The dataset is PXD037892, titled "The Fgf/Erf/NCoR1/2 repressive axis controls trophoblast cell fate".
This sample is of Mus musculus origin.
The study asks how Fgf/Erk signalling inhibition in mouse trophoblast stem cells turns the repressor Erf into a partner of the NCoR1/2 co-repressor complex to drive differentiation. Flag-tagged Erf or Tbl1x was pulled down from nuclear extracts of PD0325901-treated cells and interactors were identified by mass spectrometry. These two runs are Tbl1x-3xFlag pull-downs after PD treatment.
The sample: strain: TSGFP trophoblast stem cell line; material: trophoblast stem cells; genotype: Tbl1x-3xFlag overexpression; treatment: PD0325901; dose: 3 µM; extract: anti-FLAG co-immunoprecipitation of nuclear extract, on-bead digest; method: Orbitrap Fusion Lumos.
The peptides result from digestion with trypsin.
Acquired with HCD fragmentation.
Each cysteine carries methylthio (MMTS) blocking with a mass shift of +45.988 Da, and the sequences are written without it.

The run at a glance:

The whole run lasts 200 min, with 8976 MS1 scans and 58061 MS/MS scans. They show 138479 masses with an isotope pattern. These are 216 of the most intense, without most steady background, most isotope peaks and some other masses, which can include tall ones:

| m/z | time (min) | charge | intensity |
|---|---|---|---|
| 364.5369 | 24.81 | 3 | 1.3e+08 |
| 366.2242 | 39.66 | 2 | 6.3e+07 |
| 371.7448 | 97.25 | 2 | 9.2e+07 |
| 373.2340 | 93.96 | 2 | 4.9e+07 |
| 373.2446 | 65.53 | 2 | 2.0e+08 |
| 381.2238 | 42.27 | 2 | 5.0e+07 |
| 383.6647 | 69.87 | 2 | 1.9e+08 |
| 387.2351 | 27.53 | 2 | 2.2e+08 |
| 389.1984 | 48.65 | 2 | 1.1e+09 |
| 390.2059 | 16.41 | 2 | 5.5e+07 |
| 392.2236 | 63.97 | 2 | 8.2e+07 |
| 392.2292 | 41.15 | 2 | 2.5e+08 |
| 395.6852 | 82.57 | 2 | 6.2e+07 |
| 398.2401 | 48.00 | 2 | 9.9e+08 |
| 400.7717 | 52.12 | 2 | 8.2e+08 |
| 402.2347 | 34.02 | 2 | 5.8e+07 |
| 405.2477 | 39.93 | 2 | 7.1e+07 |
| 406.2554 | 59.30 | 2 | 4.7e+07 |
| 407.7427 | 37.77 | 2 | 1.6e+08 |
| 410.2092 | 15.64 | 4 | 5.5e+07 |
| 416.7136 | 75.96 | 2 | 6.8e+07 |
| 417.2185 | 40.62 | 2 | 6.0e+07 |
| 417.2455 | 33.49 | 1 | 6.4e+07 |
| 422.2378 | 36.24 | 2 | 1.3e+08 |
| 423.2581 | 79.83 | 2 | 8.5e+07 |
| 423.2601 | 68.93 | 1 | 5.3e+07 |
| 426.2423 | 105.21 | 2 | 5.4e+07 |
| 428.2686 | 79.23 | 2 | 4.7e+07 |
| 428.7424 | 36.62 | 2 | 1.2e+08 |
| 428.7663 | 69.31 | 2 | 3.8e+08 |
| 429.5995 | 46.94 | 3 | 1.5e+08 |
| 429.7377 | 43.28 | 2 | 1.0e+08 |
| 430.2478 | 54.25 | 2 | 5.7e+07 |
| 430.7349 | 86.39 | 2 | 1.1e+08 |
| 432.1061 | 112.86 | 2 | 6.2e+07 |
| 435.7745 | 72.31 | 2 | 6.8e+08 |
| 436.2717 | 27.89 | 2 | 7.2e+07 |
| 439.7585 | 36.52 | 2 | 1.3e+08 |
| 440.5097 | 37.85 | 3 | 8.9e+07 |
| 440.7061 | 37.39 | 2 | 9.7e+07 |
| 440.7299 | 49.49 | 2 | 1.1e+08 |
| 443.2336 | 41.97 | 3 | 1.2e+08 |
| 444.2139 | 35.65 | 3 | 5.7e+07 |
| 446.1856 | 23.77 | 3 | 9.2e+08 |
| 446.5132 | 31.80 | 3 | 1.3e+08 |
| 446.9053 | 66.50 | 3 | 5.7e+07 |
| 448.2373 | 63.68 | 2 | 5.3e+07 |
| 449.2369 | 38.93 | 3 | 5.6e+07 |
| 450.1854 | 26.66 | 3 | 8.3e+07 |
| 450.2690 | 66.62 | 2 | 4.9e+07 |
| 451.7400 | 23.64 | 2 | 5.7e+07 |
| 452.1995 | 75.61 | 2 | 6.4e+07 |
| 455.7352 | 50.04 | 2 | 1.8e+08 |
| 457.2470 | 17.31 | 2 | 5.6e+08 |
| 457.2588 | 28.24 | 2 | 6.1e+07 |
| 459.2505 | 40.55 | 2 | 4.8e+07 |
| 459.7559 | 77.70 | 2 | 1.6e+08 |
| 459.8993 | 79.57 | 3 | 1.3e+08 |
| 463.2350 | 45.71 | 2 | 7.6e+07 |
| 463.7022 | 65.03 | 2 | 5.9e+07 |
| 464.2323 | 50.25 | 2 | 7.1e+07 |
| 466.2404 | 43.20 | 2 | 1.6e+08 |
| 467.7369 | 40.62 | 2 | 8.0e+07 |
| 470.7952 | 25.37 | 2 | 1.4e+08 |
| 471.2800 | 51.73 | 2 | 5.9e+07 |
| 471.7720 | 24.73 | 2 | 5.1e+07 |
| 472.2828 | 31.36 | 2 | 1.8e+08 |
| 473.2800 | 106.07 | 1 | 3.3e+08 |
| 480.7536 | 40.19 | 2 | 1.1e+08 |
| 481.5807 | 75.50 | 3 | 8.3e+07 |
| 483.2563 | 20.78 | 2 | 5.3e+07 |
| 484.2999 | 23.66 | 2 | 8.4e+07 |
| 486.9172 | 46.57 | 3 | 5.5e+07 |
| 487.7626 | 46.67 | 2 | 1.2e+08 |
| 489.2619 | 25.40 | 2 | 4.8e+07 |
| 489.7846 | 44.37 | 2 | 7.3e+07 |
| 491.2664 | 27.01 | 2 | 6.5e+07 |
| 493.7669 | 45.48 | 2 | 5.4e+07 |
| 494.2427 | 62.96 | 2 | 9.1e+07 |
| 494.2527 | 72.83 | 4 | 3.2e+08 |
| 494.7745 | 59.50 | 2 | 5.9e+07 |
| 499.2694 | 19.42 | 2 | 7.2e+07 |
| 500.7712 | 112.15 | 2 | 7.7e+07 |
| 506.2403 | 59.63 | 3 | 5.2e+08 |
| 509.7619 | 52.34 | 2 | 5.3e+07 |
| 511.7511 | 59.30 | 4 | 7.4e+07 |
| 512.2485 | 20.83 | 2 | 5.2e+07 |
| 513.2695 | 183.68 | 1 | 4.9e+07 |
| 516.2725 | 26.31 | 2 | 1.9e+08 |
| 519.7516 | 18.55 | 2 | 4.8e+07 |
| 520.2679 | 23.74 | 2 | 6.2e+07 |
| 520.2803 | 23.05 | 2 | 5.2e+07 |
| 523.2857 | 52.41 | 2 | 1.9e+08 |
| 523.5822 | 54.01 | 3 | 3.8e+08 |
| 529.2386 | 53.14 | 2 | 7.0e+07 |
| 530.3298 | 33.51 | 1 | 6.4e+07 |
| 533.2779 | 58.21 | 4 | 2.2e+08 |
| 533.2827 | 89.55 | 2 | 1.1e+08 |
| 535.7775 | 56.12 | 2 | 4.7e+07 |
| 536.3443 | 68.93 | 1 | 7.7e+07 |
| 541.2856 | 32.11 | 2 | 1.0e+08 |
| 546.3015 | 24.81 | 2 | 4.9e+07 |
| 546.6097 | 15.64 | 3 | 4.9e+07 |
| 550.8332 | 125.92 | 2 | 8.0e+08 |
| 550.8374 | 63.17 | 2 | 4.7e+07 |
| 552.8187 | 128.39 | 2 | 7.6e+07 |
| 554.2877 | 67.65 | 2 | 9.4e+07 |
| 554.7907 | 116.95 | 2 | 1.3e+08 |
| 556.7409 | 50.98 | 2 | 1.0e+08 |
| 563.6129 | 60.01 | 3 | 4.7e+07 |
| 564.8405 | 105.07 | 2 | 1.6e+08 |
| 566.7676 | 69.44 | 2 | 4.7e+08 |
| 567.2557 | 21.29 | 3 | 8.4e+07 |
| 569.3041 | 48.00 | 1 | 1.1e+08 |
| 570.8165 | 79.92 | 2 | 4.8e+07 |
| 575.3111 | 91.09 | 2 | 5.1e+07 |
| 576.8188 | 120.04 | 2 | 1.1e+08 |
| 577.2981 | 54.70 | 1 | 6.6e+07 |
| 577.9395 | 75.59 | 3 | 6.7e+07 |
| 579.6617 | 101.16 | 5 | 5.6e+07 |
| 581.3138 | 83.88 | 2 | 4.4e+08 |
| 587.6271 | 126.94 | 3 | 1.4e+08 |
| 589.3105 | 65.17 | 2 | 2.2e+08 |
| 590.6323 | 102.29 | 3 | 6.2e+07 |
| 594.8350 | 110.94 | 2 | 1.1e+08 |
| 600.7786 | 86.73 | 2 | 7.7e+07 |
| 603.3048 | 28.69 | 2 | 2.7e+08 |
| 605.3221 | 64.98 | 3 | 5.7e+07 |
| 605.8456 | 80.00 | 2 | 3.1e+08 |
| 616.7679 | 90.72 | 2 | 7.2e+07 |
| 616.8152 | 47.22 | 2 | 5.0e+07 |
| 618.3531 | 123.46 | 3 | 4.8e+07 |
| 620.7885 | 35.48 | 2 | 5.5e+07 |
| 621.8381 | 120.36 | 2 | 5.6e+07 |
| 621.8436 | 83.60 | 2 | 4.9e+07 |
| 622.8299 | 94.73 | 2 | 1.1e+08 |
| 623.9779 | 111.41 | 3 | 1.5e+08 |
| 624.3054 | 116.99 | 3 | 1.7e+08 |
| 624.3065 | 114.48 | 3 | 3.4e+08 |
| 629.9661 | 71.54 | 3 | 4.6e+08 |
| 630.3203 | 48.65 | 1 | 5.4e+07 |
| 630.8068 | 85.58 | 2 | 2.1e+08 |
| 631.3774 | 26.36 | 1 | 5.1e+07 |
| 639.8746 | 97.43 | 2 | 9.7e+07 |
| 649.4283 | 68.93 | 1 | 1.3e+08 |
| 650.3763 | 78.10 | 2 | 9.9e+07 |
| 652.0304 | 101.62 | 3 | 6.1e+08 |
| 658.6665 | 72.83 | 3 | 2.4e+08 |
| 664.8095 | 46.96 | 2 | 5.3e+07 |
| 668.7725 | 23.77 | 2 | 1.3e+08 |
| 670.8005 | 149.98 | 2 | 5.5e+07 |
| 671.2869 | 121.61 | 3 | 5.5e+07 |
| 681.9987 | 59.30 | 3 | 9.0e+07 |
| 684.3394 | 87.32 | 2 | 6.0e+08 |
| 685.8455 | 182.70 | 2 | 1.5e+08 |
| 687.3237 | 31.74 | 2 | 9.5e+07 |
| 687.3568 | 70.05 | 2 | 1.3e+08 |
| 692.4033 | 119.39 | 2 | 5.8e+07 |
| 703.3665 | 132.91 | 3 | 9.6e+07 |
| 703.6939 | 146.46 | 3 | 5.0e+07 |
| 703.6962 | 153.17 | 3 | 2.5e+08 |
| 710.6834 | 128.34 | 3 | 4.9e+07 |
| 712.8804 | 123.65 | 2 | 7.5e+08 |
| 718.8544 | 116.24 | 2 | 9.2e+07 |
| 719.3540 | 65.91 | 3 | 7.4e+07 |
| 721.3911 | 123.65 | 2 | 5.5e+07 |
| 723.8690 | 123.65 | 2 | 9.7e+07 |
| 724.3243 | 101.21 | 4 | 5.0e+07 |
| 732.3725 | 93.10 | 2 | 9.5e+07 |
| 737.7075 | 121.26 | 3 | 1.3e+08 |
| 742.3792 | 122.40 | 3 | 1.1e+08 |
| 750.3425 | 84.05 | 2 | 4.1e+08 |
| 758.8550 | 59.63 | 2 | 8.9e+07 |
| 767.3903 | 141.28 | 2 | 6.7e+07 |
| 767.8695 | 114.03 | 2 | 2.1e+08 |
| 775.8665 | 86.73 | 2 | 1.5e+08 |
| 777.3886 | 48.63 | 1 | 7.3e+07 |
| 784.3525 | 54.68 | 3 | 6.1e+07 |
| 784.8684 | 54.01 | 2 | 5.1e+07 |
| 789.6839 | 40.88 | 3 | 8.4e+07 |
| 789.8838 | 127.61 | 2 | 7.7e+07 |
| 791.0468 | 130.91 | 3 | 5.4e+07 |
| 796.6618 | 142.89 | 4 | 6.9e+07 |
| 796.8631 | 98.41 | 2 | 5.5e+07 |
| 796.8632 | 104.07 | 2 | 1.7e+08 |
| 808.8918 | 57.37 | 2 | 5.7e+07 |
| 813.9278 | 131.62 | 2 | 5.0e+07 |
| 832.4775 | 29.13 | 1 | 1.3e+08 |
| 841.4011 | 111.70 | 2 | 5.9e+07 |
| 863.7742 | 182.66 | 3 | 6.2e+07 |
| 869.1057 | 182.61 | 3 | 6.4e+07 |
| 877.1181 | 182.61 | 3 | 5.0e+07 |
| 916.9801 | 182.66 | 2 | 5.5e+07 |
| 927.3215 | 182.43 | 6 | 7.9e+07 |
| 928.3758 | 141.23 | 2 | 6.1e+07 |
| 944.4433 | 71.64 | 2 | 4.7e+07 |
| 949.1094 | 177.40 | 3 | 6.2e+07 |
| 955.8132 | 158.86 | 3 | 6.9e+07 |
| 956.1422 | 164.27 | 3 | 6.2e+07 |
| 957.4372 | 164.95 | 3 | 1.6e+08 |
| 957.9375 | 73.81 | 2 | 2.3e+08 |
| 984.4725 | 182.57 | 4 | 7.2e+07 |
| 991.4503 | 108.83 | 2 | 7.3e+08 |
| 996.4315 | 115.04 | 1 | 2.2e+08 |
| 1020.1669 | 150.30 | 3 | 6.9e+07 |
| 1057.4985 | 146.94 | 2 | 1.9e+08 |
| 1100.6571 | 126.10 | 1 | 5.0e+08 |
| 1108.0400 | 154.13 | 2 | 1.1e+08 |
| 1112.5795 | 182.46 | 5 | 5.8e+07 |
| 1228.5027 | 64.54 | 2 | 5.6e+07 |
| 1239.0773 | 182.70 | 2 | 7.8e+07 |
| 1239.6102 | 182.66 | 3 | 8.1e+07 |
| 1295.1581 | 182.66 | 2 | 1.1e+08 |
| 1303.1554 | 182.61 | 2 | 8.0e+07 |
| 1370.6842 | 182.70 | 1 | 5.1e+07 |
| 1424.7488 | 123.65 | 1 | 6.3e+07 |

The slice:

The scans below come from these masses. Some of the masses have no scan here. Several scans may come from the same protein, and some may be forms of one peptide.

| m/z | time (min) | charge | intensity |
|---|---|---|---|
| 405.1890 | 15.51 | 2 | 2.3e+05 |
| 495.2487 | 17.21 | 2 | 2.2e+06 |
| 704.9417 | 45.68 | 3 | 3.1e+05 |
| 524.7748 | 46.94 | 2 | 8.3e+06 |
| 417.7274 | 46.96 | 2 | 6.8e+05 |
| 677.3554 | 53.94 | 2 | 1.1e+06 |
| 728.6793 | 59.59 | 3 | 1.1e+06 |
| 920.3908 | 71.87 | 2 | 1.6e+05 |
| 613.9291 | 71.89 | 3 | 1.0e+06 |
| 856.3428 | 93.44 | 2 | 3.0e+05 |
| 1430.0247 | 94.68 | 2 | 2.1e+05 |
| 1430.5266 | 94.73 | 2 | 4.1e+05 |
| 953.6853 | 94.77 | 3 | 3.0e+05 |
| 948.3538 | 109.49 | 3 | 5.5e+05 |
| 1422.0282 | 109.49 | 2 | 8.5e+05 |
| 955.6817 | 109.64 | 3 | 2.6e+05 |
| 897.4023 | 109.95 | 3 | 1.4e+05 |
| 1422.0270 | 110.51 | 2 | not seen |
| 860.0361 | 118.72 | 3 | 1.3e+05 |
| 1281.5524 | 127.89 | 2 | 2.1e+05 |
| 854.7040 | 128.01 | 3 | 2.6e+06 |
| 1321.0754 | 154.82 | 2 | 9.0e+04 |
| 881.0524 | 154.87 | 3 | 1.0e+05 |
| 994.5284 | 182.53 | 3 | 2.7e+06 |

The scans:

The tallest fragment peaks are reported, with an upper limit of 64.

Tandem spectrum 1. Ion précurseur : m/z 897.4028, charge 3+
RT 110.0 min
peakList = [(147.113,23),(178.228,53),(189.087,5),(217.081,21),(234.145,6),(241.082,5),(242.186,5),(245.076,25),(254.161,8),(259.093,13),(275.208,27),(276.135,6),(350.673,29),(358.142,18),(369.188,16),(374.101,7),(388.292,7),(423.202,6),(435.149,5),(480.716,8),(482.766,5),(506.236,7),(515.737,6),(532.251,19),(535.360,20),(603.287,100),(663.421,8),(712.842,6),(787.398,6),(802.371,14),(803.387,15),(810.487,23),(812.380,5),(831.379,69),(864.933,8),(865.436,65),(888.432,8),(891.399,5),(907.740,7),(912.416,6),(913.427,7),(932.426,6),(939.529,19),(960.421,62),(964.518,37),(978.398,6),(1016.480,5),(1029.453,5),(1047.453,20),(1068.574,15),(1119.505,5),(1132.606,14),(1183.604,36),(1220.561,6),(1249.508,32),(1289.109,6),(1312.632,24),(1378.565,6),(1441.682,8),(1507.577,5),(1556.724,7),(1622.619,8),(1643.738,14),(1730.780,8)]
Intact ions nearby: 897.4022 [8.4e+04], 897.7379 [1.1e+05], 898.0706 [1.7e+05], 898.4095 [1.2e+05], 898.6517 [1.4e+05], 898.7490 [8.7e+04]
Best match: RPDYAPMESSDEEDEEFQFIKK
Confidence in the match: 0.99
Alternatives: -
From: Microfibrillar-associated protein 1A (Mfap1a, C0HKD8)
What each peak is: y1 (147.11), ES-CO internal (189.09), ES internal (217.08), EE-H2O internal (241.08), IK internal (242.19), DE internal (245.08), b2 (254.16), EE internal (259.09), y2 (275.21), FQ internal (276.14), b6++ (350.67), PME internal (358.14), b3 (369.19), y3 (388.29), FQF internal (423.20), b8++ (480.72), b4 (532.25), y4 (535.36), b5 (603.29), y5 (663.42), a7 (803.39), y6 (810.49), b7 (831.38), prec-H2O+++ (891.40), a8 (932.43), y7 (939.53), b8 (960.42), b9-H2O (1029.45), b9 (1047.45), y8 (1068.57), y9 (1183.60), b11 (1249.51), y10 (1312.63), b12 (1378.57), y11 (1441.68), y12 (1556.72), b14 (1622.62), y13 (1643.74), y14 (1730.78)

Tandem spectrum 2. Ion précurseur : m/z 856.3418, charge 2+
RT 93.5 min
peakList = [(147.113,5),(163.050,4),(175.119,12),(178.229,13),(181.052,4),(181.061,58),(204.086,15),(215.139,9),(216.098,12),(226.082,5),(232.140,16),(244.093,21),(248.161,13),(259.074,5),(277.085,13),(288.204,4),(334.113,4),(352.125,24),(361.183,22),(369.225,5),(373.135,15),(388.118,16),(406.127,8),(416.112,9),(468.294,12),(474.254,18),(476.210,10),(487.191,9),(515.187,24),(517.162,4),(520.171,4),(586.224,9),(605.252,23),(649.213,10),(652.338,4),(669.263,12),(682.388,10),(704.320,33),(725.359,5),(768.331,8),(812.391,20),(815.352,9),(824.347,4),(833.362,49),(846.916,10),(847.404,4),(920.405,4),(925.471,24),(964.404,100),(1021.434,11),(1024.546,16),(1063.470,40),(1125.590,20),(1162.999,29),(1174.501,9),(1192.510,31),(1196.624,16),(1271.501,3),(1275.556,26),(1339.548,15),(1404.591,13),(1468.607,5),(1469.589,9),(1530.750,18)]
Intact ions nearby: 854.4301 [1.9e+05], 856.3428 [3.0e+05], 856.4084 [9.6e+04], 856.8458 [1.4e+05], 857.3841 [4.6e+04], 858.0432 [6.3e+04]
Best match: NEEM[Oxidation]EVMEVEDEGR
Confidence in the match: 0.99
Alternatives: -
From: Microfibrillar-associated protein 1A (Mfap1a, C0HKD8)
What each peak is: y1 (175.12), a2 (216.10), b2-H2O (226.08), y2 (232.14), b2 (244.09), EM[Oxidation]-H2O internal (259.07), EM[Oxidation] internal (277.09), y3 (361.18), b3 (373.14), EEM[Oxidation]-H2O internal (388.12), EEM[Oxidation] internal (406.13), y4 (476.21), b4 (520.17), y5 (605.25), b5 (649.21), y6 (704.32), y7-H2O (815.35), prec-CH4SO++ (824.35), y7 (833.36), y8 (964.40), y9 (1063.47), y10-H2O (1174.50), y10 (1192.51), y11-CH4SO (1275.56), y11 (1339.55), y12-CH4SO (1404.59)

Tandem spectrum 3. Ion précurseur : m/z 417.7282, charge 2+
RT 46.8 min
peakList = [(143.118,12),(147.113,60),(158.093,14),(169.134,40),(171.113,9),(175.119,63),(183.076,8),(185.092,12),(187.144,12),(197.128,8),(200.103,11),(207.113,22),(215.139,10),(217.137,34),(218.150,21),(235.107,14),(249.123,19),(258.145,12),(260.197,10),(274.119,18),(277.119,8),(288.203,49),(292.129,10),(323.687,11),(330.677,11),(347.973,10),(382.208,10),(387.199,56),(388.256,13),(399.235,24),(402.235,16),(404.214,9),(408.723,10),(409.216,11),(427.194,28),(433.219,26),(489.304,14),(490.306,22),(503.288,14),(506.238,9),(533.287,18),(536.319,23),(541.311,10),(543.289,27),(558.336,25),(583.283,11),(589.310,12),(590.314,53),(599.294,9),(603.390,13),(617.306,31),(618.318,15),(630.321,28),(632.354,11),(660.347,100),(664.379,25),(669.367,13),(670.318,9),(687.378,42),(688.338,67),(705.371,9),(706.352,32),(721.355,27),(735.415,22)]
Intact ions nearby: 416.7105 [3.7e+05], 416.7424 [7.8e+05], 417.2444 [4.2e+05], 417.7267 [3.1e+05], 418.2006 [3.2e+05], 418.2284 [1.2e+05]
Best match: FERPSAK
Confidence in the match: 0.98
Alternatives: -
From: Microfibrillar-associated protein 1A (Mfap1a, C0HKD8)
What each peak is: y1 (147.11), y2 (218.15), a2 (249.12), b2 (277.12), y4 (402.24), prec-H2O++ (408.72), prec-NH3++ (409.22), b3 (433.22), y5-NH3 (541.31), y5 (558.34), a5 (589.31), b5-H2O (599.29), b5 (617.31), a6 (660.35), y6-H2O (669.37), y6 (687.38), b6 (688.34)

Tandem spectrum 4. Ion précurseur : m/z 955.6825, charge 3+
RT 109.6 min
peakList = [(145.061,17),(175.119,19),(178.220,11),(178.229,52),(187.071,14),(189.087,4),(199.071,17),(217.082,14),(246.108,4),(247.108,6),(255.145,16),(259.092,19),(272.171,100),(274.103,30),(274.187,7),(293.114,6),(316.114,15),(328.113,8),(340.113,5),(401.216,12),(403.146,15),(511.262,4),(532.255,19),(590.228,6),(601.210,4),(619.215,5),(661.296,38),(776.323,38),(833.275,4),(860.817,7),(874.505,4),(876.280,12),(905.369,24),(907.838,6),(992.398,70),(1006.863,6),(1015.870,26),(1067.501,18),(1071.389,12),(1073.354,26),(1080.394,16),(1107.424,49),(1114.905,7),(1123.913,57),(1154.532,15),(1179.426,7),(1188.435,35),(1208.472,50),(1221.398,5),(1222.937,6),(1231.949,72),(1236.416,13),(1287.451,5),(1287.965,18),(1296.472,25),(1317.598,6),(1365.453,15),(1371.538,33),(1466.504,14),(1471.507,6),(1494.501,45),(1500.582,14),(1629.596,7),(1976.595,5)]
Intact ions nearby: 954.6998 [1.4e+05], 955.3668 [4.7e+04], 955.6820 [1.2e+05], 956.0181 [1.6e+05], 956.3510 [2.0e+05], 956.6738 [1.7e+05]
Best match: SGEESESESEYEEYTDSEDEMEPR and a sodium ion in place of a proton (+21.982 Da), position not fixed by the fragments
Confidence in the match: 0.90
Alternatives: -
From: Microfibrillar-associated protein 1A (Mfap1a, C0HKD8)
What each peak is: b2 (145.06), y1 (175.12), GE internal (187.07), ES-CO internal (189.09), ES-H2O internal (199.07), ES internal (217.08), a3 (246.11), y2-NH3 (255.15), EE internal (259.09), y2 (272.17), b3 (274.10), YE internal (293.11), GEE internal (316.11), y3 (401.22), b4 (403.15), y4 (532.26), b6-H2O (601.21), b6 (619.22), y5 (661.30), y6 (776.32), y7 (905.37), y8 (992.40), y16-H2O++ (1006.86), y16++ (1015.87), y17-H2O++ (1071.39), b10 (1073.35), y17++ (1080.39), y9 (1107.42), y18-H2O++ (1114.91), y18++ (1123.91), y19-H2O++ (1179.43), y19++ (1188.44), y10 (1208.47), y20-H2O++ (1222.94), y20++ (1231.95), b11 (1236.42), y21-NH3++ (1287.97), y21++ (1296.47), b12 (1365.45), y11 (1371.54), a13 (1466.50), b13 (1494.50), y12 (1500.58)

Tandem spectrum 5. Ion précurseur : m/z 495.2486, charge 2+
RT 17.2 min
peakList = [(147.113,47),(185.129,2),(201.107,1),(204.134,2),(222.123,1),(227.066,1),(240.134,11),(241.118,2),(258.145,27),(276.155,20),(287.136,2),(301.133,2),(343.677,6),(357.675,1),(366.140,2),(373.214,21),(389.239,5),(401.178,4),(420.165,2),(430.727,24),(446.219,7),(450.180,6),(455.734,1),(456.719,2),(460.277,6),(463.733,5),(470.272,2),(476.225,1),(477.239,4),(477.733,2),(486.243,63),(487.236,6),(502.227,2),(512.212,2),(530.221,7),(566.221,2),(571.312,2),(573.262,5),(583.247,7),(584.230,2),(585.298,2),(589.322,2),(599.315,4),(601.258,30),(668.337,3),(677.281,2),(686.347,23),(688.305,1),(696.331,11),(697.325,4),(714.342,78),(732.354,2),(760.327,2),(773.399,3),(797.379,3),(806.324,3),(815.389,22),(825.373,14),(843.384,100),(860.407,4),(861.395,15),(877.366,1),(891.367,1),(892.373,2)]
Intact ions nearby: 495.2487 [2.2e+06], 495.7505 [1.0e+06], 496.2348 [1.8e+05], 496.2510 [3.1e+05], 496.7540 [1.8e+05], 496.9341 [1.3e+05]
Best match: EDREALEK
Confidence in the match: 0.99
Alternatives: -
From: Microfibrillar-associated protein 1A (Mfap1a, C0HKD8)
What each peak is: y1 (147.11), AL internal (185.13), b2-H2O (227.07), y2-H2O (258.15), y2 (276.16), b5++ (301.13), b6++ (357.68), y6++ (373.21), y3 (389.24), b3 (401.18), y7++ (430.73), y4 (460.28), REAL internal (470.27), prec-H2O++ (486.24), a4 (502.23), b4-H2O (512.21), b4 (530.22), y5-H2O (571.31), a5 (573.26), b5-H2O (583.25), b5-NH3 (584.23), y5 (589.32), b5 (601.26), a6 (686.35), b6-H2O (696.33), b6 (714.34), a7 (815.39), b7-H2O (825.37), b7 (843.38)

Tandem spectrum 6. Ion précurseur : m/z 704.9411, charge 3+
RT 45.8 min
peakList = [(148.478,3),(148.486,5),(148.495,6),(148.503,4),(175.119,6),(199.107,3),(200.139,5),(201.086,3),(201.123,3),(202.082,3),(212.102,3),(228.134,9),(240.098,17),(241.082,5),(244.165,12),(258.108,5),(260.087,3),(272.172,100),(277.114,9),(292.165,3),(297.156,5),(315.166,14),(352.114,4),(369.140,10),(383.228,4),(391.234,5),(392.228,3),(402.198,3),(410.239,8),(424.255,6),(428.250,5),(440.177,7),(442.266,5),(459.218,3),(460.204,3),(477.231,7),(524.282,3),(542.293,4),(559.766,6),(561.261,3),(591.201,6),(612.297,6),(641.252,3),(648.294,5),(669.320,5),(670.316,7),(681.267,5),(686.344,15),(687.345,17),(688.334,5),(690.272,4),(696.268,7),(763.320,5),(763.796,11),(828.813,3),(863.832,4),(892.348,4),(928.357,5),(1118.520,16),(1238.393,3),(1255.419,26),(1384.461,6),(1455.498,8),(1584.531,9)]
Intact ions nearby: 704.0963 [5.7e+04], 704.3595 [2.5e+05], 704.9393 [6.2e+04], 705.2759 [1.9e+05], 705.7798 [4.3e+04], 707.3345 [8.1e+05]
Best match: EQEAEPEEQEEDSSSDPR and a sodium ion in place of a proton (+21.982 Da), position not fixed by the fragments
Confidence in the match: 0.90
Alternatives: -
From: Microfibrillar-associated protein 1A (Mfap1a, C0HKD8)
What each peak is: y1 (175.12), b2-H2O (240.10), b2-NH3 (241.08), b2 (258.11), y2 (272.17), b3-H2O (369.14), b4-H2O (440.18), y5 (561.26), y6 (648.29), y7 (763.32), y13++ (763.80), y15++ (863.83), y16++ (928.36)

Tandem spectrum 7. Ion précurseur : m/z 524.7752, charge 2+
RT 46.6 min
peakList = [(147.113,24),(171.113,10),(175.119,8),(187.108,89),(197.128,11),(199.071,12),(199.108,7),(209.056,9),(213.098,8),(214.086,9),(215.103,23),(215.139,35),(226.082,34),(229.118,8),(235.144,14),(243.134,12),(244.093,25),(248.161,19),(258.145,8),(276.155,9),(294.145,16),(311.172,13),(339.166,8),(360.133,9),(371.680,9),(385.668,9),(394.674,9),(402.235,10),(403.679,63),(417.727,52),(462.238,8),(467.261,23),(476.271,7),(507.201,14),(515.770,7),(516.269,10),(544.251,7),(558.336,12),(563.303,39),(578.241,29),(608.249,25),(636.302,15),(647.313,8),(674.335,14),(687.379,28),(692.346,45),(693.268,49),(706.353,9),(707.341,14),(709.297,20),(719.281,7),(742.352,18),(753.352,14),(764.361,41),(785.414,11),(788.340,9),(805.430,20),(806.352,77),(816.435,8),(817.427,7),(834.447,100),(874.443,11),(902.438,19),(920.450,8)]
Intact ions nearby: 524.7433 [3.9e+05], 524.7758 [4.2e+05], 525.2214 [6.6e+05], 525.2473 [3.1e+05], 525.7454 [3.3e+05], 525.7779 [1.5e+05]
Against scan 3, this peptide measures about 214.09 Da heavier. The two peak together, so the shorter may have broken off the longer in the ion source. Recurring here: that scan's y1, y4, y5 and y6. Shifted by that mass: that scan's b3 to 647.31 (b5 here), b6 to 902.44 (b8 here).
Best match: DVFERPSAK
Confidence in the match: 0.99
Alternatives: -
From: Microfibrillar-associated protein 1A (Mfap1a, C0HKD8)
What each peak is: y1 (147.11), a2 (187.11), b2 (215.10), y4 (402.24), y7++ (417.73), y8++ (467.26), prec-H2O++ (515.77), y5 (558.34), b5 (647.31), y6 (687.38), y7-H2O (816.44), y7-NH3 (817.43), y7 (834.45), a8 (874.44), b8 (902.44)

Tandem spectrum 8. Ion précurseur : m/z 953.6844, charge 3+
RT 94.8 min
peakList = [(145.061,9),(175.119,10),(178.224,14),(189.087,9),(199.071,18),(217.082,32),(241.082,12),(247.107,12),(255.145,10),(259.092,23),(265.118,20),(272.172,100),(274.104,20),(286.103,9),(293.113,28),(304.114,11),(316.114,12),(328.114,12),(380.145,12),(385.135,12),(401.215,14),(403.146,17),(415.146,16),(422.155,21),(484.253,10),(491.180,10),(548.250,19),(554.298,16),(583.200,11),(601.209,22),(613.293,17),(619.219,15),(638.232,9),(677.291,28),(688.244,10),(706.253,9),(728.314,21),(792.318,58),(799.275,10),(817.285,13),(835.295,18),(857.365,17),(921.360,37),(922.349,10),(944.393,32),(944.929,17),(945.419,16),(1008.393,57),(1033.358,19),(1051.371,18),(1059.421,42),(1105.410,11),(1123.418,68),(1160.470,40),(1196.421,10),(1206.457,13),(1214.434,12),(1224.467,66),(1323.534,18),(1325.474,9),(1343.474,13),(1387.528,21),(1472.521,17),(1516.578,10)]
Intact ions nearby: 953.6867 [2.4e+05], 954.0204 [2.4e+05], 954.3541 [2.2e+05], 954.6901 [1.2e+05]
Relative to scan 4, this peptide measures about 5.99 Da lighter. Recurring here: scan 4's b2, b3, b4, b6, y1, y2 and y3.
Best match: SGEESESESEYEEYTDSEDEM[Oxidation]EPR
Confidence in the match: 0.99
Alternatives: -
From: Microfibrillar-associated protein 1A (Mfap1a, C0HKD8)
What each peak is: b2 (145.06), y1 (175.12), ES-CO internal (189.09), ES-H2O internal (199.07), ES internal (217.08), EE-H2O internal (241.08), YT-H2O internal (247.11), y2-NH3 (255.15), EE internal (259.09), YT internal (265.12), y2 (272.17), b3 (274.10), SES-H2O internal (286.10), EY internal (293.11), SES internal (304.11), GEE internal (316.11), SEY internal (380.15), b4-H2O (385.14), y3 (401.22), b4 (403.15), EYE internal (422.16), y4-CH4SO (484.25), y4 (548.25), b6-H2O (601.21), y5-CH4SO (613.29), b6 (619.22), y5 (677.29), b7-H2O (688.24), b7 (706.25), y6 (792.32), b8-H2O (817.29), b8 (835.30), y7-CH4SO (857.37), y7 (921.36), y8-CH4SO (944.39), y8 (1008.39), b10-H2O (1033.36), b10 (1051.37), y9-CH4SO (1059.42), y9-H2O (1105.41), y9 (1123.42), y10-CH4SO (1160.47), b11-H2O (1196.42), y10-H2O (1206.46), b11 (1214.43), y10 (1224.47), y11-CH4SO (1323.53), b12-H2O (1325.47), b12 (1343.47), y11 (1387.53), b13 (1472.52), y12 (1516.58)

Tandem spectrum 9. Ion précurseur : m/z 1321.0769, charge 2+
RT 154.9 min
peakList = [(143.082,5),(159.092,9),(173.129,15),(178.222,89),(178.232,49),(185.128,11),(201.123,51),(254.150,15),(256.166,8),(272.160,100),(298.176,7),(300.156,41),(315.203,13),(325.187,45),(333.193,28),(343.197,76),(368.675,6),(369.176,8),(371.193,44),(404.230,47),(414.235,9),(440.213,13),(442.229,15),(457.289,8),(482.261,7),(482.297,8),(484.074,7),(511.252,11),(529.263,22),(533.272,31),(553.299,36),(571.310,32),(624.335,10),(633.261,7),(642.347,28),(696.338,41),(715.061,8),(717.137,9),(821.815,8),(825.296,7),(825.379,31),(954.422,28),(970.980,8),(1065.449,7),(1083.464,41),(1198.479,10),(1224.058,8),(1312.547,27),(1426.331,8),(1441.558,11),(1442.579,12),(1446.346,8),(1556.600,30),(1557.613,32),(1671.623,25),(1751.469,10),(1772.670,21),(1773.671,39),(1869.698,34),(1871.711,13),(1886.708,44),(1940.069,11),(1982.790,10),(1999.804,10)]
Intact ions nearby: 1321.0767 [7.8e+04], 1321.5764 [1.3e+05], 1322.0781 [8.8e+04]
Best match: SLAALDALNTDDENDEEEYEAWK
Confidence in the match: 0.99
Alternatives: -
From: Microfibrillar-associated protein 1A (Mfap1a, C0HKD8)
What each peak is: AA internal (143.08), imm. W (159.09), a2 (173.13), LA internal (185.13), b2 (201.12), b3-H2O (254.15), LAA internal (256.17), b3 (272.16), ALD internal (300.16), a4 (315.20), b4-H2O (325.19), y2 (333.19), b4 (343.20), AALD internal (371.19), y3 (404.23), y4 (533.27), b6-H2O (553.30), b6 (571.31), b7-H2O (624.34), b7 (642.35), y5 (696.34), y6 (825.38), y7 (954.42), y8-H2O (1065.45), y8 (1083.46), y9 (1198.48), y10 (1312.55), y11 (1441.56), y12 (1556.60), y12 isotope (1557.61), y13 (1671.62), y14 (1772.67), y14 isotope (1773.67), y15-NH3 (1869.70), y15 (1886.71), y16-NH3 (1982.79), y16 (1999.80)

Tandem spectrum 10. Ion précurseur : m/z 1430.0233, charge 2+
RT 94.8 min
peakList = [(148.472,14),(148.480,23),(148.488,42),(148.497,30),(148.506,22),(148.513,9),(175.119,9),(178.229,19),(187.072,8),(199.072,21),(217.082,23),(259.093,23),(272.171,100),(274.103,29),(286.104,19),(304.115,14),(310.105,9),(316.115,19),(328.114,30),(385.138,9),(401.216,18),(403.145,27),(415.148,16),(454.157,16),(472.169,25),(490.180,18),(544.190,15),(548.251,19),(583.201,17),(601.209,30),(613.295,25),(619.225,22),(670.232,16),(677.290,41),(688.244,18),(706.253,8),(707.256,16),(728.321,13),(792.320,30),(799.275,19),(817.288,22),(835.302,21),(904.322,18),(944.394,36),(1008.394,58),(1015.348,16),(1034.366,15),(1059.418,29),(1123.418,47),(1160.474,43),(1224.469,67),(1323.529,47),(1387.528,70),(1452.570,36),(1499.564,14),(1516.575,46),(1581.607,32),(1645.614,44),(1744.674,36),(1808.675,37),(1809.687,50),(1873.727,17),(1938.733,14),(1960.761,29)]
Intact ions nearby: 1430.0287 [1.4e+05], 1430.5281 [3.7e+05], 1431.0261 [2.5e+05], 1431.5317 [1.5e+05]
Same neutral mass as scan 8, in a different charge state and at about the same time. Recurring here: scan 8's y4, y5, y6, y8, y9, y10, y11 and y12.
Best match: SGEESESESEYEEYTDSEDEM[Oxidation]EPR
Confidence in the match: 0.99
Alternatives: -
From: Microfibrillar-associated protein 1A (Mfap1a, C0HKD8)
What each peak is: y1 (175.12), GE internal (187.07), ES-H2O internal (199.07), ES internal (217.08), EE internal (259.09), y2 (272.17), b3 (274.10), SES-H2O internal (286.10), SES internal (304.12), GEE internal (316.12), b4-H2O (385.14), y3 (401.22), b4 (403.15), b5-H2O (472.17), b5 (490.18), y4 (548.25), b6-H2O (601.21), y5-CH4SO (613.30), b6 (619.23), y5 (677.29), b7-H2O (688.24), b7 (706.25), y6-CH4SO (728.32), y6 (792.32), b8-H2O (817.29), b8 (835.30), b9-H2O (904.32), y8-CH4SO (944.39), y8 (1008.39), y9-CH4SO (1059.42), y9 (1123.42), y10-CH4SO (1160.47), y10 (1224.47), y11-CH4SO (1323.53), y11 (1387.53), y12-CH4SO (1452.57), y12-NH3 (1499.56), y12 (1516.58), y13 (1645.61), y14-CH4SO (1744.67), y14 (1808.68), y14 isotope (1809.69), y15-CH4SO (1873.73), y16-CH4SO (1960.76)

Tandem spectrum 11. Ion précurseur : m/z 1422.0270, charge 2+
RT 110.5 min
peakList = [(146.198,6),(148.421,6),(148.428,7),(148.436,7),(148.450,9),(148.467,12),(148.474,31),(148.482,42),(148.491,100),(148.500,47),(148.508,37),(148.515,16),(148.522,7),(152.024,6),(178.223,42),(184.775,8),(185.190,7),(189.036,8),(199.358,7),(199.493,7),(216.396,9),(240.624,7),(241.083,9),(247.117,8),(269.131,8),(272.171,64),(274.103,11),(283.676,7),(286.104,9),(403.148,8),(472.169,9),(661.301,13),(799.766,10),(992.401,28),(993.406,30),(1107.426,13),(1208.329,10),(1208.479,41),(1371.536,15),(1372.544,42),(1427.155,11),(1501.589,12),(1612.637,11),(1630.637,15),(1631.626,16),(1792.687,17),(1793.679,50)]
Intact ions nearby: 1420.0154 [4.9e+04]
Against scan 8, this peptide measures about 15.99 Da lighter. The peaks in common include scan 8's b3, b4 and y2. Moved by the same mass: that scan's y5 to 661.30, y8 to 992.40, y9 to 1107.43, y10 to 1208.48, y11 to 1371.54.
Best match: SGEESESESEYEEYTDSEDEMEPR
Confidence in the match: 0.90
Alternatives: -
From: Microfibrillar-associated protein 1A (Mfap1a, C0HKD8)
What each peak is: y2 (272.17), b3 (274.10), b4 (403.15), b5-H2O (472.17), y5 (661.30), y8 (992.40), y8 isotope (993.41), y9 (1107.43), y10 (1208.48), y11 (1371.54), y14 (1792.69)

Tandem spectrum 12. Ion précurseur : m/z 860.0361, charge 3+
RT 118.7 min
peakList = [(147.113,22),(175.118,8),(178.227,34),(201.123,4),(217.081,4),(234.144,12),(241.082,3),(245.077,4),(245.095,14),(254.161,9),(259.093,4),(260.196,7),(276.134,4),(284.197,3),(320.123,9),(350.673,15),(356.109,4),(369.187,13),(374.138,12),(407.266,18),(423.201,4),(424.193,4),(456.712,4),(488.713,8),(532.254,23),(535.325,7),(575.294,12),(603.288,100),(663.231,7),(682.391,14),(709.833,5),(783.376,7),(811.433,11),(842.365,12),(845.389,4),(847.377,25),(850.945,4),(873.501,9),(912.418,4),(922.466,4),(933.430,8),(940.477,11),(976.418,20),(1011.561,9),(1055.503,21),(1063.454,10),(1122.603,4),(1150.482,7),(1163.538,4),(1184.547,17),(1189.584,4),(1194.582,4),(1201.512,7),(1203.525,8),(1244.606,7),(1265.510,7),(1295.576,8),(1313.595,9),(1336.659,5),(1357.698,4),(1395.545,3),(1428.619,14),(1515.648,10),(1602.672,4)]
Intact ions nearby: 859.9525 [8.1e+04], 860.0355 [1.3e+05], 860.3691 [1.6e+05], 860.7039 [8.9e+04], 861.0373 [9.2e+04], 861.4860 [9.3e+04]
Relative to scan 1, the neutral mass is about 112.10 Da lighter. The peaks in common include that scan's b2, b3, b4, b5, b6++ and y1.
Best match: RPDYAPM[Oxidation]ESSDEEDEEFQFIK
Confidence in the match: 0.99
Alternatives: -
From: Microfibrillar-associated protein 1A (Mfap1a, C0HKD8)
What each peak is: y1 (147.11), ES internal (217.08), EE-H2O internal (241.08), DE internal (245.08), PM[Oxidation] internal (245.10), b2 (254.16), EE internal (259.09), y2 (260.20), FQ internal (276.13), b6++ (350.67), b3 (369.19), PM[Oxidation]E internal (374.14), y3 (407.27), FQF internal (423.20), b7++ (424.19), b8++ (488.71), b4 (532.25), y4 (535.33), a5 (575.29), b5 (603.29), PM[Oxidation]ESSD internal (663.23), y5 (682.39), b7-CH4SO (783.38), y6 (811.43), b7 (847.38), b8-CH4SO (912.42), y7-H2O (922.47), y7 (940.48), b8 (976.42), y8 (1055.50), b9 (1063.45), b10 (1150.48), y9 (1184.55), b11-CH4SO (1201.51), b11 (1265.51), y10-H2O (1295.58), y10 (1313.60), y11 (1428.62), y12 (1515.65), y13 (1602.67)

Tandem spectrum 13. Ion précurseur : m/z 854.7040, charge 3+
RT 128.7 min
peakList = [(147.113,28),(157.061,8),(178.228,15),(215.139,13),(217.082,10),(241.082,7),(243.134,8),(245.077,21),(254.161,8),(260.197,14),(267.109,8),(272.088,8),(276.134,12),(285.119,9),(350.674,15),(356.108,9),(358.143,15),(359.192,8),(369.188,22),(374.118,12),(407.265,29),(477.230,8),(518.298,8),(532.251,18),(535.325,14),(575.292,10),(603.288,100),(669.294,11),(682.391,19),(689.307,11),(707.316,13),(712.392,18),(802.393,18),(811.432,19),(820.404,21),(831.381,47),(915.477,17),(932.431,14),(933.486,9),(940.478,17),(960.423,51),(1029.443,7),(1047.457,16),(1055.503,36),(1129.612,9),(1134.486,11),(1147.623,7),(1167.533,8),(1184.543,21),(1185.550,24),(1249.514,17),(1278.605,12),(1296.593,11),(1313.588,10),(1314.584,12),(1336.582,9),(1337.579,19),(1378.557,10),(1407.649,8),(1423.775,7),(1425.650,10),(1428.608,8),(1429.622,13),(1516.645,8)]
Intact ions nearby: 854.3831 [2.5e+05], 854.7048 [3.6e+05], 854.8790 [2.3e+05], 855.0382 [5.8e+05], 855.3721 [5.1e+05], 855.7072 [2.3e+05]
Compared with scan 12, the neutral mass is about 16.00 Da lighter. The peaks in common include that scan's y4, y5, y6, y7, y8, y9, y10 and y11. Moved by the same mass: that scan's b7 to 831.38, b8 to 960.42, b9 to 1047.46, b10 to 1134.49, b11 to 1249.51.
Best match: RPDYAPMESSDEEDEEFQFIK
Confidence in the match: 0.99
Alternatives: -
From: Microfibrillar-associated protein 1A (Mfap1a, C0HKD8)
What each peak is: y1 (147.11), ES internal (217.08), DE internal (245.08), b2 (254.16), y2 (260.20), FQ internal (276.13), b6++ (350.67), DEE-H2O internal (356.11), PME internal (358.14), b3 (369.19), DEE internal (374.12), y3 (407.27), y4-NH3 (518.30), b4 (532.25), y4 (535.33), a5 (575.29), b5 (603.29), y5 (682.39), y6 (811.43), b7 (831.38), a8 (932.43), y7 (940.48), b8 (960.42), b9-H2O (1029.44), b9 (1047.46), y8 (1055.50), b10 (1134.49), y9 (1184.54), y9 isotope (1185.55), b11 (1249.51), y10 (1313.59), y10 isotope (1314.58), b12 (1378.56), y11 (1428.61), y11 isotope (1429.62)

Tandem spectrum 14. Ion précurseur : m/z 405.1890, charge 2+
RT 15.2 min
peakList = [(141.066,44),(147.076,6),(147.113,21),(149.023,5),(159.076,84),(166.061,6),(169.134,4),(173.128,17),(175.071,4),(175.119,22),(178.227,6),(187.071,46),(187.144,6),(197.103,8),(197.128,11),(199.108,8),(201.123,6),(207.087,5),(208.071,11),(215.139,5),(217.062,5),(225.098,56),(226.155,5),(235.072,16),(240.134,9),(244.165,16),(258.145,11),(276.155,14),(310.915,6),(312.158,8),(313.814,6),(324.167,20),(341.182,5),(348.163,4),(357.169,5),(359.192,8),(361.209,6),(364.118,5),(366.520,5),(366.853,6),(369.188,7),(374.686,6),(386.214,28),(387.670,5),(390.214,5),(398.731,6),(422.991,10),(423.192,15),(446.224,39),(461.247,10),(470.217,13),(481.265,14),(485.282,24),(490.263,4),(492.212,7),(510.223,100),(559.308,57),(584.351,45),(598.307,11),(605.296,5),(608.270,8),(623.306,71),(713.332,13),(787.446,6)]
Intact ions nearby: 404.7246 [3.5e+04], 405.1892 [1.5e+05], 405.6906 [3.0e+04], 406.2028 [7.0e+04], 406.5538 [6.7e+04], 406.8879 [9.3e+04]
Best match: GEISM[Oxidation]EK
Confidence in the match: 0.99
Alternatives: -
From: Microfibrillar-associated protein 1A (Mfap1a, C0HKD8)
What each peak is: y1 (147.11), a2 (159.08), b2 (187.07), y2-H2O (258.15), y2 (276.16), y5++ (312.16), y3-CH4SO (359.19), SM[Oxidation]E internal (364.12), y3 (423.19), y4-CH4SO (446.22), y4-H2O (492.21), y4 (510.22), y5-CH4SO (559.31), y5-H2O (605.30), y5 (623.31)

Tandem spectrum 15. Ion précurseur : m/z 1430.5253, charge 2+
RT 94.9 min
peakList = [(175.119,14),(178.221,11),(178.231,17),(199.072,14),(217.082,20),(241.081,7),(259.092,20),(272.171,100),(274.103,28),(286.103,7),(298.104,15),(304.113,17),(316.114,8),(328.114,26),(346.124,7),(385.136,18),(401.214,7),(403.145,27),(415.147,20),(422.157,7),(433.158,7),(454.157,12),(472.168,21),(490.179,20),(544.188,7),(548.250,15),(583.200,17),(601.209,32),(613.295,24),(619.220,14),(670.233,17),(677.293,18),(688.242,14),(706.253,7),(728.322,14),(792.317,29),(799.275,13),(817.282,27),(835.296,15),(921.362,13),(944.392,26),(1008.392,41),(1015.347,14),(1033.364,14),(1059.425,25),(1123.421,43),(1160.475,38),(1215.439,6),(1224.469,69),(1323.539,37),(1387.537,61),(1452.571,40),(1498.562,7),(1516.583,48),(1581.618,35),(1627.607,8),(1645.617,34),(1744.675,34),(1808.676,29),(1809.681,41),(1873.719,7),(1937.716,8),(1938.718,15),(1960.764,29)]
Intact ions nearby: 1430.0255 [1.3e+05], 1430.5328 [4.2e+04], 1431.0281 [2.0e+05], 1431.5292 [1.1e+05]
Best match: SGEESESESEYEEYTDSEDEM[Oxidation]EPR as its M+1 isotope
Confidence in the match: 0.99
Alternatives: -
From: Microfibrillar-associated protein 1A (Mfap1a, C0HKD8)
What each peak is: y1 (175.12), ES-H2O internal (199.07), ES internal (217.08), EE-H2O internal (241.08), EE internal (259.09), y2 (272.17), b3 (274.10), SES-H2O internal (286.10), GEE-H2O internal (298.10), SES internal (304.11), GEE internal (316.11), EES-H2O internal (328.11), EES internal (346.12), b4-H2O (385.14), y3 (401.21), b4 (403.15), EYE internal (422.16), ESES internal (433.16), b5-H2O (472.17), b5 (490.18), y4 (548.25), b6-H2O (601.21), y5-CH4SO (613.30), b6 (619.22), y5 (677.29), b7-H2O (688.24), b7 (706.25), y6-CH4SO (728.32), y6 (792.32), b8-H2O (817.28), b8 (835.30), y7 (921.36), y8-CH4SO (944.39), y8 (1008.39), b10-H2O (1033.36), y9-CH4SO (1059.43), y9 (1123.42), y10-CH4SO (1160.48), y10 (1224.47), y11-CH4SO (1323.54), y11 (1387.54), y12-CH4SO (1452.57), y12-H2O (1498.56), y12 (1516.58), y13-CH4SO (1581.62), y13-H2O (1627.61), y13 (1645.62), y14-CH4SO (1744.68), y14 (1808.68), y14 isotope (1809.68), y15-CH4SO (1873.72), y15 (1937.72), y15 isotope (1938.72), y16-CH4SO (1960.76)

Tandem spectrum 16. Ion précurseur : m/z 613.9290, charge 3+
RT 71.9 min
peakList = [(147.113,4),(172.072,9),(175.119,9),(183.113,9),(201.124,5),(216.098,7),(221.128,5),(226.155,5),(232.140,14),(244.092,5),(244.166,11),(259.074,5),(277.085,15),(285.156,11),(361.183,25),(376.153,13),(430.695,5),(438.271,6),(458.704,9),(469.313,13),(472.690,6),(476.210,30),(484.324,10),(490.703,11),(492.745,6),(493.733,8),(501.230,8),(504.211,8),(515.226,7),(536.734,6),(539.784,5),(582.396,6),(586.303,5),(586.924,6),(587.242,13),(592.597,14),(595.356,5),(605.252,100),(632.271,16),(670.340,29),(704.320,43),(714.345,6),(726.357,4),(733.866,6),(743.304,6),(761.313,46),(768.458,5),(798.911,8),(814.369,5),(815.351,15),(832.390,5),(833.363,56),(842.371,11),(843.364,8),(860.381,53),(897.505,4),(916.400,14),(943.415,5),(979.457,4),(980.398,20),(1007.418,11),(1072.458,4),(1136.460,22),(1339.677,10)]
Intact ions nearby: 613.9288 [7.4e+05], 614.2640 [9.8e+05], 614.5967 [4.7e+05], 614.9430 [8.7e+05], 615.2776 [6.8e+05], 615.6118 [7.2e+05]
Relative to scan 2, this peptide measures about 128.10 Da heavier. The peaks in common include that scan's y1, y2, y3, y4, y5, y6 and y7. Shifted by that mass: that scan's b3 to 501.23 (b4 here).
Best match: KNEEMEVM[Oxidation]EVEDEGR
Confidence in the match: 0.99
Alternatives: -
From: Microfibrillar-associated protein 1A (Mfap1a, C0HKD8)
What each peak is: y1 (175.12), NE-CO internal (216.10), y2 (232.14), NE internal (244.09), M[Oxidation]E-H2O internal (259.07), M[Oxidation]E internal (277.09), y3 (361.18), EVM[Oxidation] internal (376.15), b7++ (430.70), y8-CH4SO++ (458.70), y4 (476.21), y8++ (490.70), b4 (501.23), b8++ (504.21), y5-H2O (587.24), prec-CH4SO+++ (592.60), y5 (605.25), b5 (632.27), y6 (704.32), b6-H2O (743.30), b6 (761.31), y7-H2O (815.35), a7 (832.39), y7 (833.36), b7-H2O (842.37), b7 (860.38), y8-CH4SO (916.40), b8-CH4SO (943.42), y8 (980.40), b8 (1007.42), b9-CH4SO (1072.46), b9 (1136.46)
Probable co-eluting peptide: NGLSQPSEEEADIPKPK (3+), giving y1 (147.11), b2 (172.07), y2 (244.17), b3 (285.16), y4 (469.31), y5 (582.40), y7 (768.46), y8 (897.51), y12 (1339.68)

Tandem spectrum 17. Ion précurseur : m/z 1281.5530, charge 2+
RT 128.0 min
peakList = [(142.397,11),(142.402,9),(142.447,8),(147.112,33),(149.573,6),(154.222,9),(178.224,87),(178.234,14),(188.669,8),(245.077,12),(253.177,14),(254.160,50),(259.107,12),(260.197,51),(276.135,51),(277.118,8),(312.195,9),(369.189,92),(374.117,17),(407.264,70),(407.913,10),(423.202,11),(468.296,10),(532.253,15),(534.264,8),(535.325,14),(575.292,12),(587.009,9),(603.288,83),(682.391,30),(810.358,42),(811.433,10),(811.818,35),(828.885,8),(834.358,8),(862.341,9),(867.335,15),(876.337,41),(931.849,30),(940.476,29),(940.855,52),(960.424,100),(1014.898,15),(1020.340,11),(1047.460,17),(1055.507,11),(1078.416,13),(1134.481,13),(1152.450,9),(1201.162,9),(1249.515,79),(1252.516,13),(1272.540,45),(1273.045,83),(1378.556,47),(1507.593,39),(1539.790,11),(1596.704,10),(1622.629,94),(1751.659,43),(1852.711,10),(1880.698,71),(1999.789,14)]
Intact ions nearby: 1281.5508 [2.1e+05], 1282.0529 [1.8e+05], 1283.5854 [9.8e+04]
The same neutral mass as scan 13, at another charge. Shared peaks include that scan's y1, y2, y3, y4, y5, y6, y7 and y8.
Best match: RPDYAPMESSDEEDEEFQFIK
Confidence in the match: 0.99
Alternatives: -
From: Microfibrillar-associated protein 1A (Mfap1a, C0HKD8)
What each peak is: y1 (147.11), DE internal (245.08), b2 (254.16), EF-H2O internal (259.11), y2 (260.20), FQ internal (276.14), EF internal (277.12), b3 (369.19), DEE internal (374.12), y3 (407.26), FQF internal (423.20), b4 (532.25), y4 (535.33), a5 (575.29), b5 (603.29), y5 (682.39), y6 (811.43), b14++ (811.82), b15-H2O++ (867.34), b15++ (876.34), b16-H2O++ (931.85), y7 (940.48), b16++ (940.86), b8 (960.42), b9 (1047.46), y8 (1055.51), b18++ (1078.42), b10 (1134.48), b11 (1249.52), prec-H2O++ (1272.54), prec-NH3++ (1273.05), b12 (1378.56), b13 (1507.59), b14 (1622.63), b15 (1751.66), a16 (1852.71), b16 (1880.70)

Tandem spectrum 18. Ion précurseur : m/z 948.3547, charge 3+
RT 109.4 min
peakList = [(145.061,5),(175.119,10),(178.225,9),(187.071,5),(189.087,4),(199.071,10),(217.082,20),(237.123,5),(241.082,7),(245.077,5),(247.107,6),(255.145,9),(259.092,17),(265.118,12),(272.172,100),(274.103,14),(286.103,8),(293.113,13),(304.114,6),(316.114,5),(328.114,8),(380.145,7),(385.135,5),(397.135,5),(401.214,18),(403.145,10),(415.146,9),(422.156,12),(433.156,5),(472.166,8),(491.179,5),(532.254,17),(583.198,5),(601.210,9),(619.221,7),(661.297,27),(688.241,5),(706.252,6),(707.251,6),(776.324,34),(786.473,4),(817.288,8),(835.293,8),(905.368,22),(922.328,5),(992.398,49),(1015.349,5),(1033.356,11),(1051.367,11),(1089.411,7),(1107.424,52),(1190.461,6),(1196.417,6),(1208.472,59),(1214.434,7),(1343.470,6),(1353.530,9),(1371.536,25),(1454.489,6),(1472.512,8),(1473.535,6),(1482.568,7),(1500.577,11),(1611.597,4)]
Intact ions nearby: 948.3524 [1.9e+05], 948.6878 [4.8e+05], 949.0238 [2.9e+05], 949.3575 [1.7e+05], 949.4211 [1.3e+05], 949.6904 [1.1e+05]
The same neutral mass as scan 11, at another charge. Recurring here: that scan's b3, b4, y2, y5, y8, y9, y10 and y11.
Best match: SGEESESESEYEEYTDSEDEMEPR
Confidence in the match: 0.99
Alternatives: -
From: Microfibrillar-associated protein 1A (Mfap1a, C0HKD8)
What each peak is: b2 (145.06), y1 (175.12), GE internal (187.07), ES-CO internal (189.09), ES-H2O internal (199.07), ES internal (217.08), YT-CO internal (237.12), EE-H2O internal (241.08), ED internal (245.08), YT-H2O internal (247.11), y2-NH3 (255.15), EE internal (259.09), YT internal (265.12), y2 (272.17), b3 (274.10), SES-H2O internal (286.10), EY internal (293.11), SES internal (304.11), GEE internal (316.11), SEY internal (380.15), b4-H2O (385.14), y3 (401.21), b4 (403.15), EYE internal (422.16), ESES internal (433.16), b5-H2O (472.17), y4 (532.25), b6-H2O (601.21), b6 (619.22), y5 (661.30), b7-H2O (688.24), b7 (706.25), y6 (776.32), b8-H2O (817.29), b8 (835.29), y7 (905.37), b9 (922.33), y8 (992.40), b10-H2O (1033.36), b10 (1051.37), y9-H2O (1089.41), y9 (1107.42), y10-H2O (1190.46), b11-H2O (1196.42), y10 (1208.47), b11 (1214.43), b12 (1343.47), y11-H2O (1353.53), y11 (1371.54), b13 (1472.51), y12-H2O (1482.57), y12 (1500.58), y13-H2O (1611.60)

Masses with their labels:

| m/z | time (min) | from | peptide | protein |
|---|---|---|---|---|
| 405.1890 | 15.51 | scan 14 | GEISM[Oxidation]EK | Mfap1a |
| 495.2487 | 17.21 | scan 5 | EDREALEK | Mfap1a |
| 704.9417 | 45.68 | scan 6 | EQEAEPEEQEEDSSSDPR, carrying a sodium ion in place of a proton (+21.982 Da) at an undetermined site | Mfap1a |
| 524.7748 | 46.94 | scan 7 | DVFERPSAK | Mfap1a |
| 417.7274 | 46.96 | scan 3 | FERPSAK | Mfap1a |
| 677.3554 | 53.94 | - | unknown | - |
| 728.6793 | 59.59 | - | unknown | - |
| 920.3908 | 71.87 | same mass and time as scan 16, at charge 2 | KNEEMEVM[Oxidation]EVEDEGR | Mfap1a |
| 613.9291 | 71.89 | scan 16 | KNEEMEVM[Oxidation]EVEDEGR | Mfap1a |
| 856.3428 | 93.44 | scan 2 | NEEM[Oxidation]EVMEVEDEGR | Mfap1a |
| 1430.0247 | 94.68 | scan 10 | SGEESESESEYEEYTDSEDEM[Oxidation]EPR | Mfap1a |
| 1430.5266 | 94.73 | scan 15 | SGEESESESEYEEYTDSEDEM[Oxidation]EPR as its M+1 isotope | Mfap1a |
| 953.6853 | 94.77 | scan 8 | SGEESESESEYEEYTDSEDEM[Oxidation]EPR | Mfap1a |
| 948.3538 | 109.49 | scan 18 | SGEESESESEYEEYTDSEDEMEPR | Mfap1a |
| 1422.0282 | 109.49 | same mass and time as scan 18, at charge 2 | SGEESESESEYEEYTDSEDEMEPR | Mfap1a |
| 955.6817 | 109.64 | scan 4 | SGEESESESEYEEYTDSEDEMEPR + a sodium ion in place of a proton (+21.982 Da) (site open) | Mfap1a |
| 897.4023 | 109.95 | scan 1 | RPDYAPMESSDEEDEEFQFIKK | Mfap1a |
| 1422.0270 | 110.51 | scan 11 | SGEESESESEYEEYTDSEDEMEPR | Mfap1a |
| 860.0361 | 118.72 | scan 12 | RPDYAPM[Oxidation]ESSDEEDEEFQFIK | Mfap1a |
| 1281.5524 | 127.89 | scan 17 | RPDYAPMESSDEEDEEFQFIK | Mfap1a |
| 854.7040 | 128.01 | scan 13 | RPDYAPMESSDEEDEEFQFIK | Mfap1a |
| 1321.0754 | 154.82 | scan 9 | SLAALDALNTDDENDEEEYEAWK | Mfap1a |
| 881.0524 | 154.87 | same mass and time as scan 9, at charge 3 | SLAALDALNTDDENDEEEYEAWK | Mfap1a |
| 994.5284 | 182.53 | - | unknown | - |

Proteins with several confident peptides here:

- Scans 1, 2, 3, 4, 5, 6, 7, 8, 9, 10, 11, 12, 13, 14, 15, 16, 17 and 18: 11 peptides of Microfibrillar-associated protein 1A (Mfap1a, C0HKD8). These scans cover residues 27-33, 44-65, 68-85, 160-198, 258-280, 292-299 and 426-434 of its 439 residues.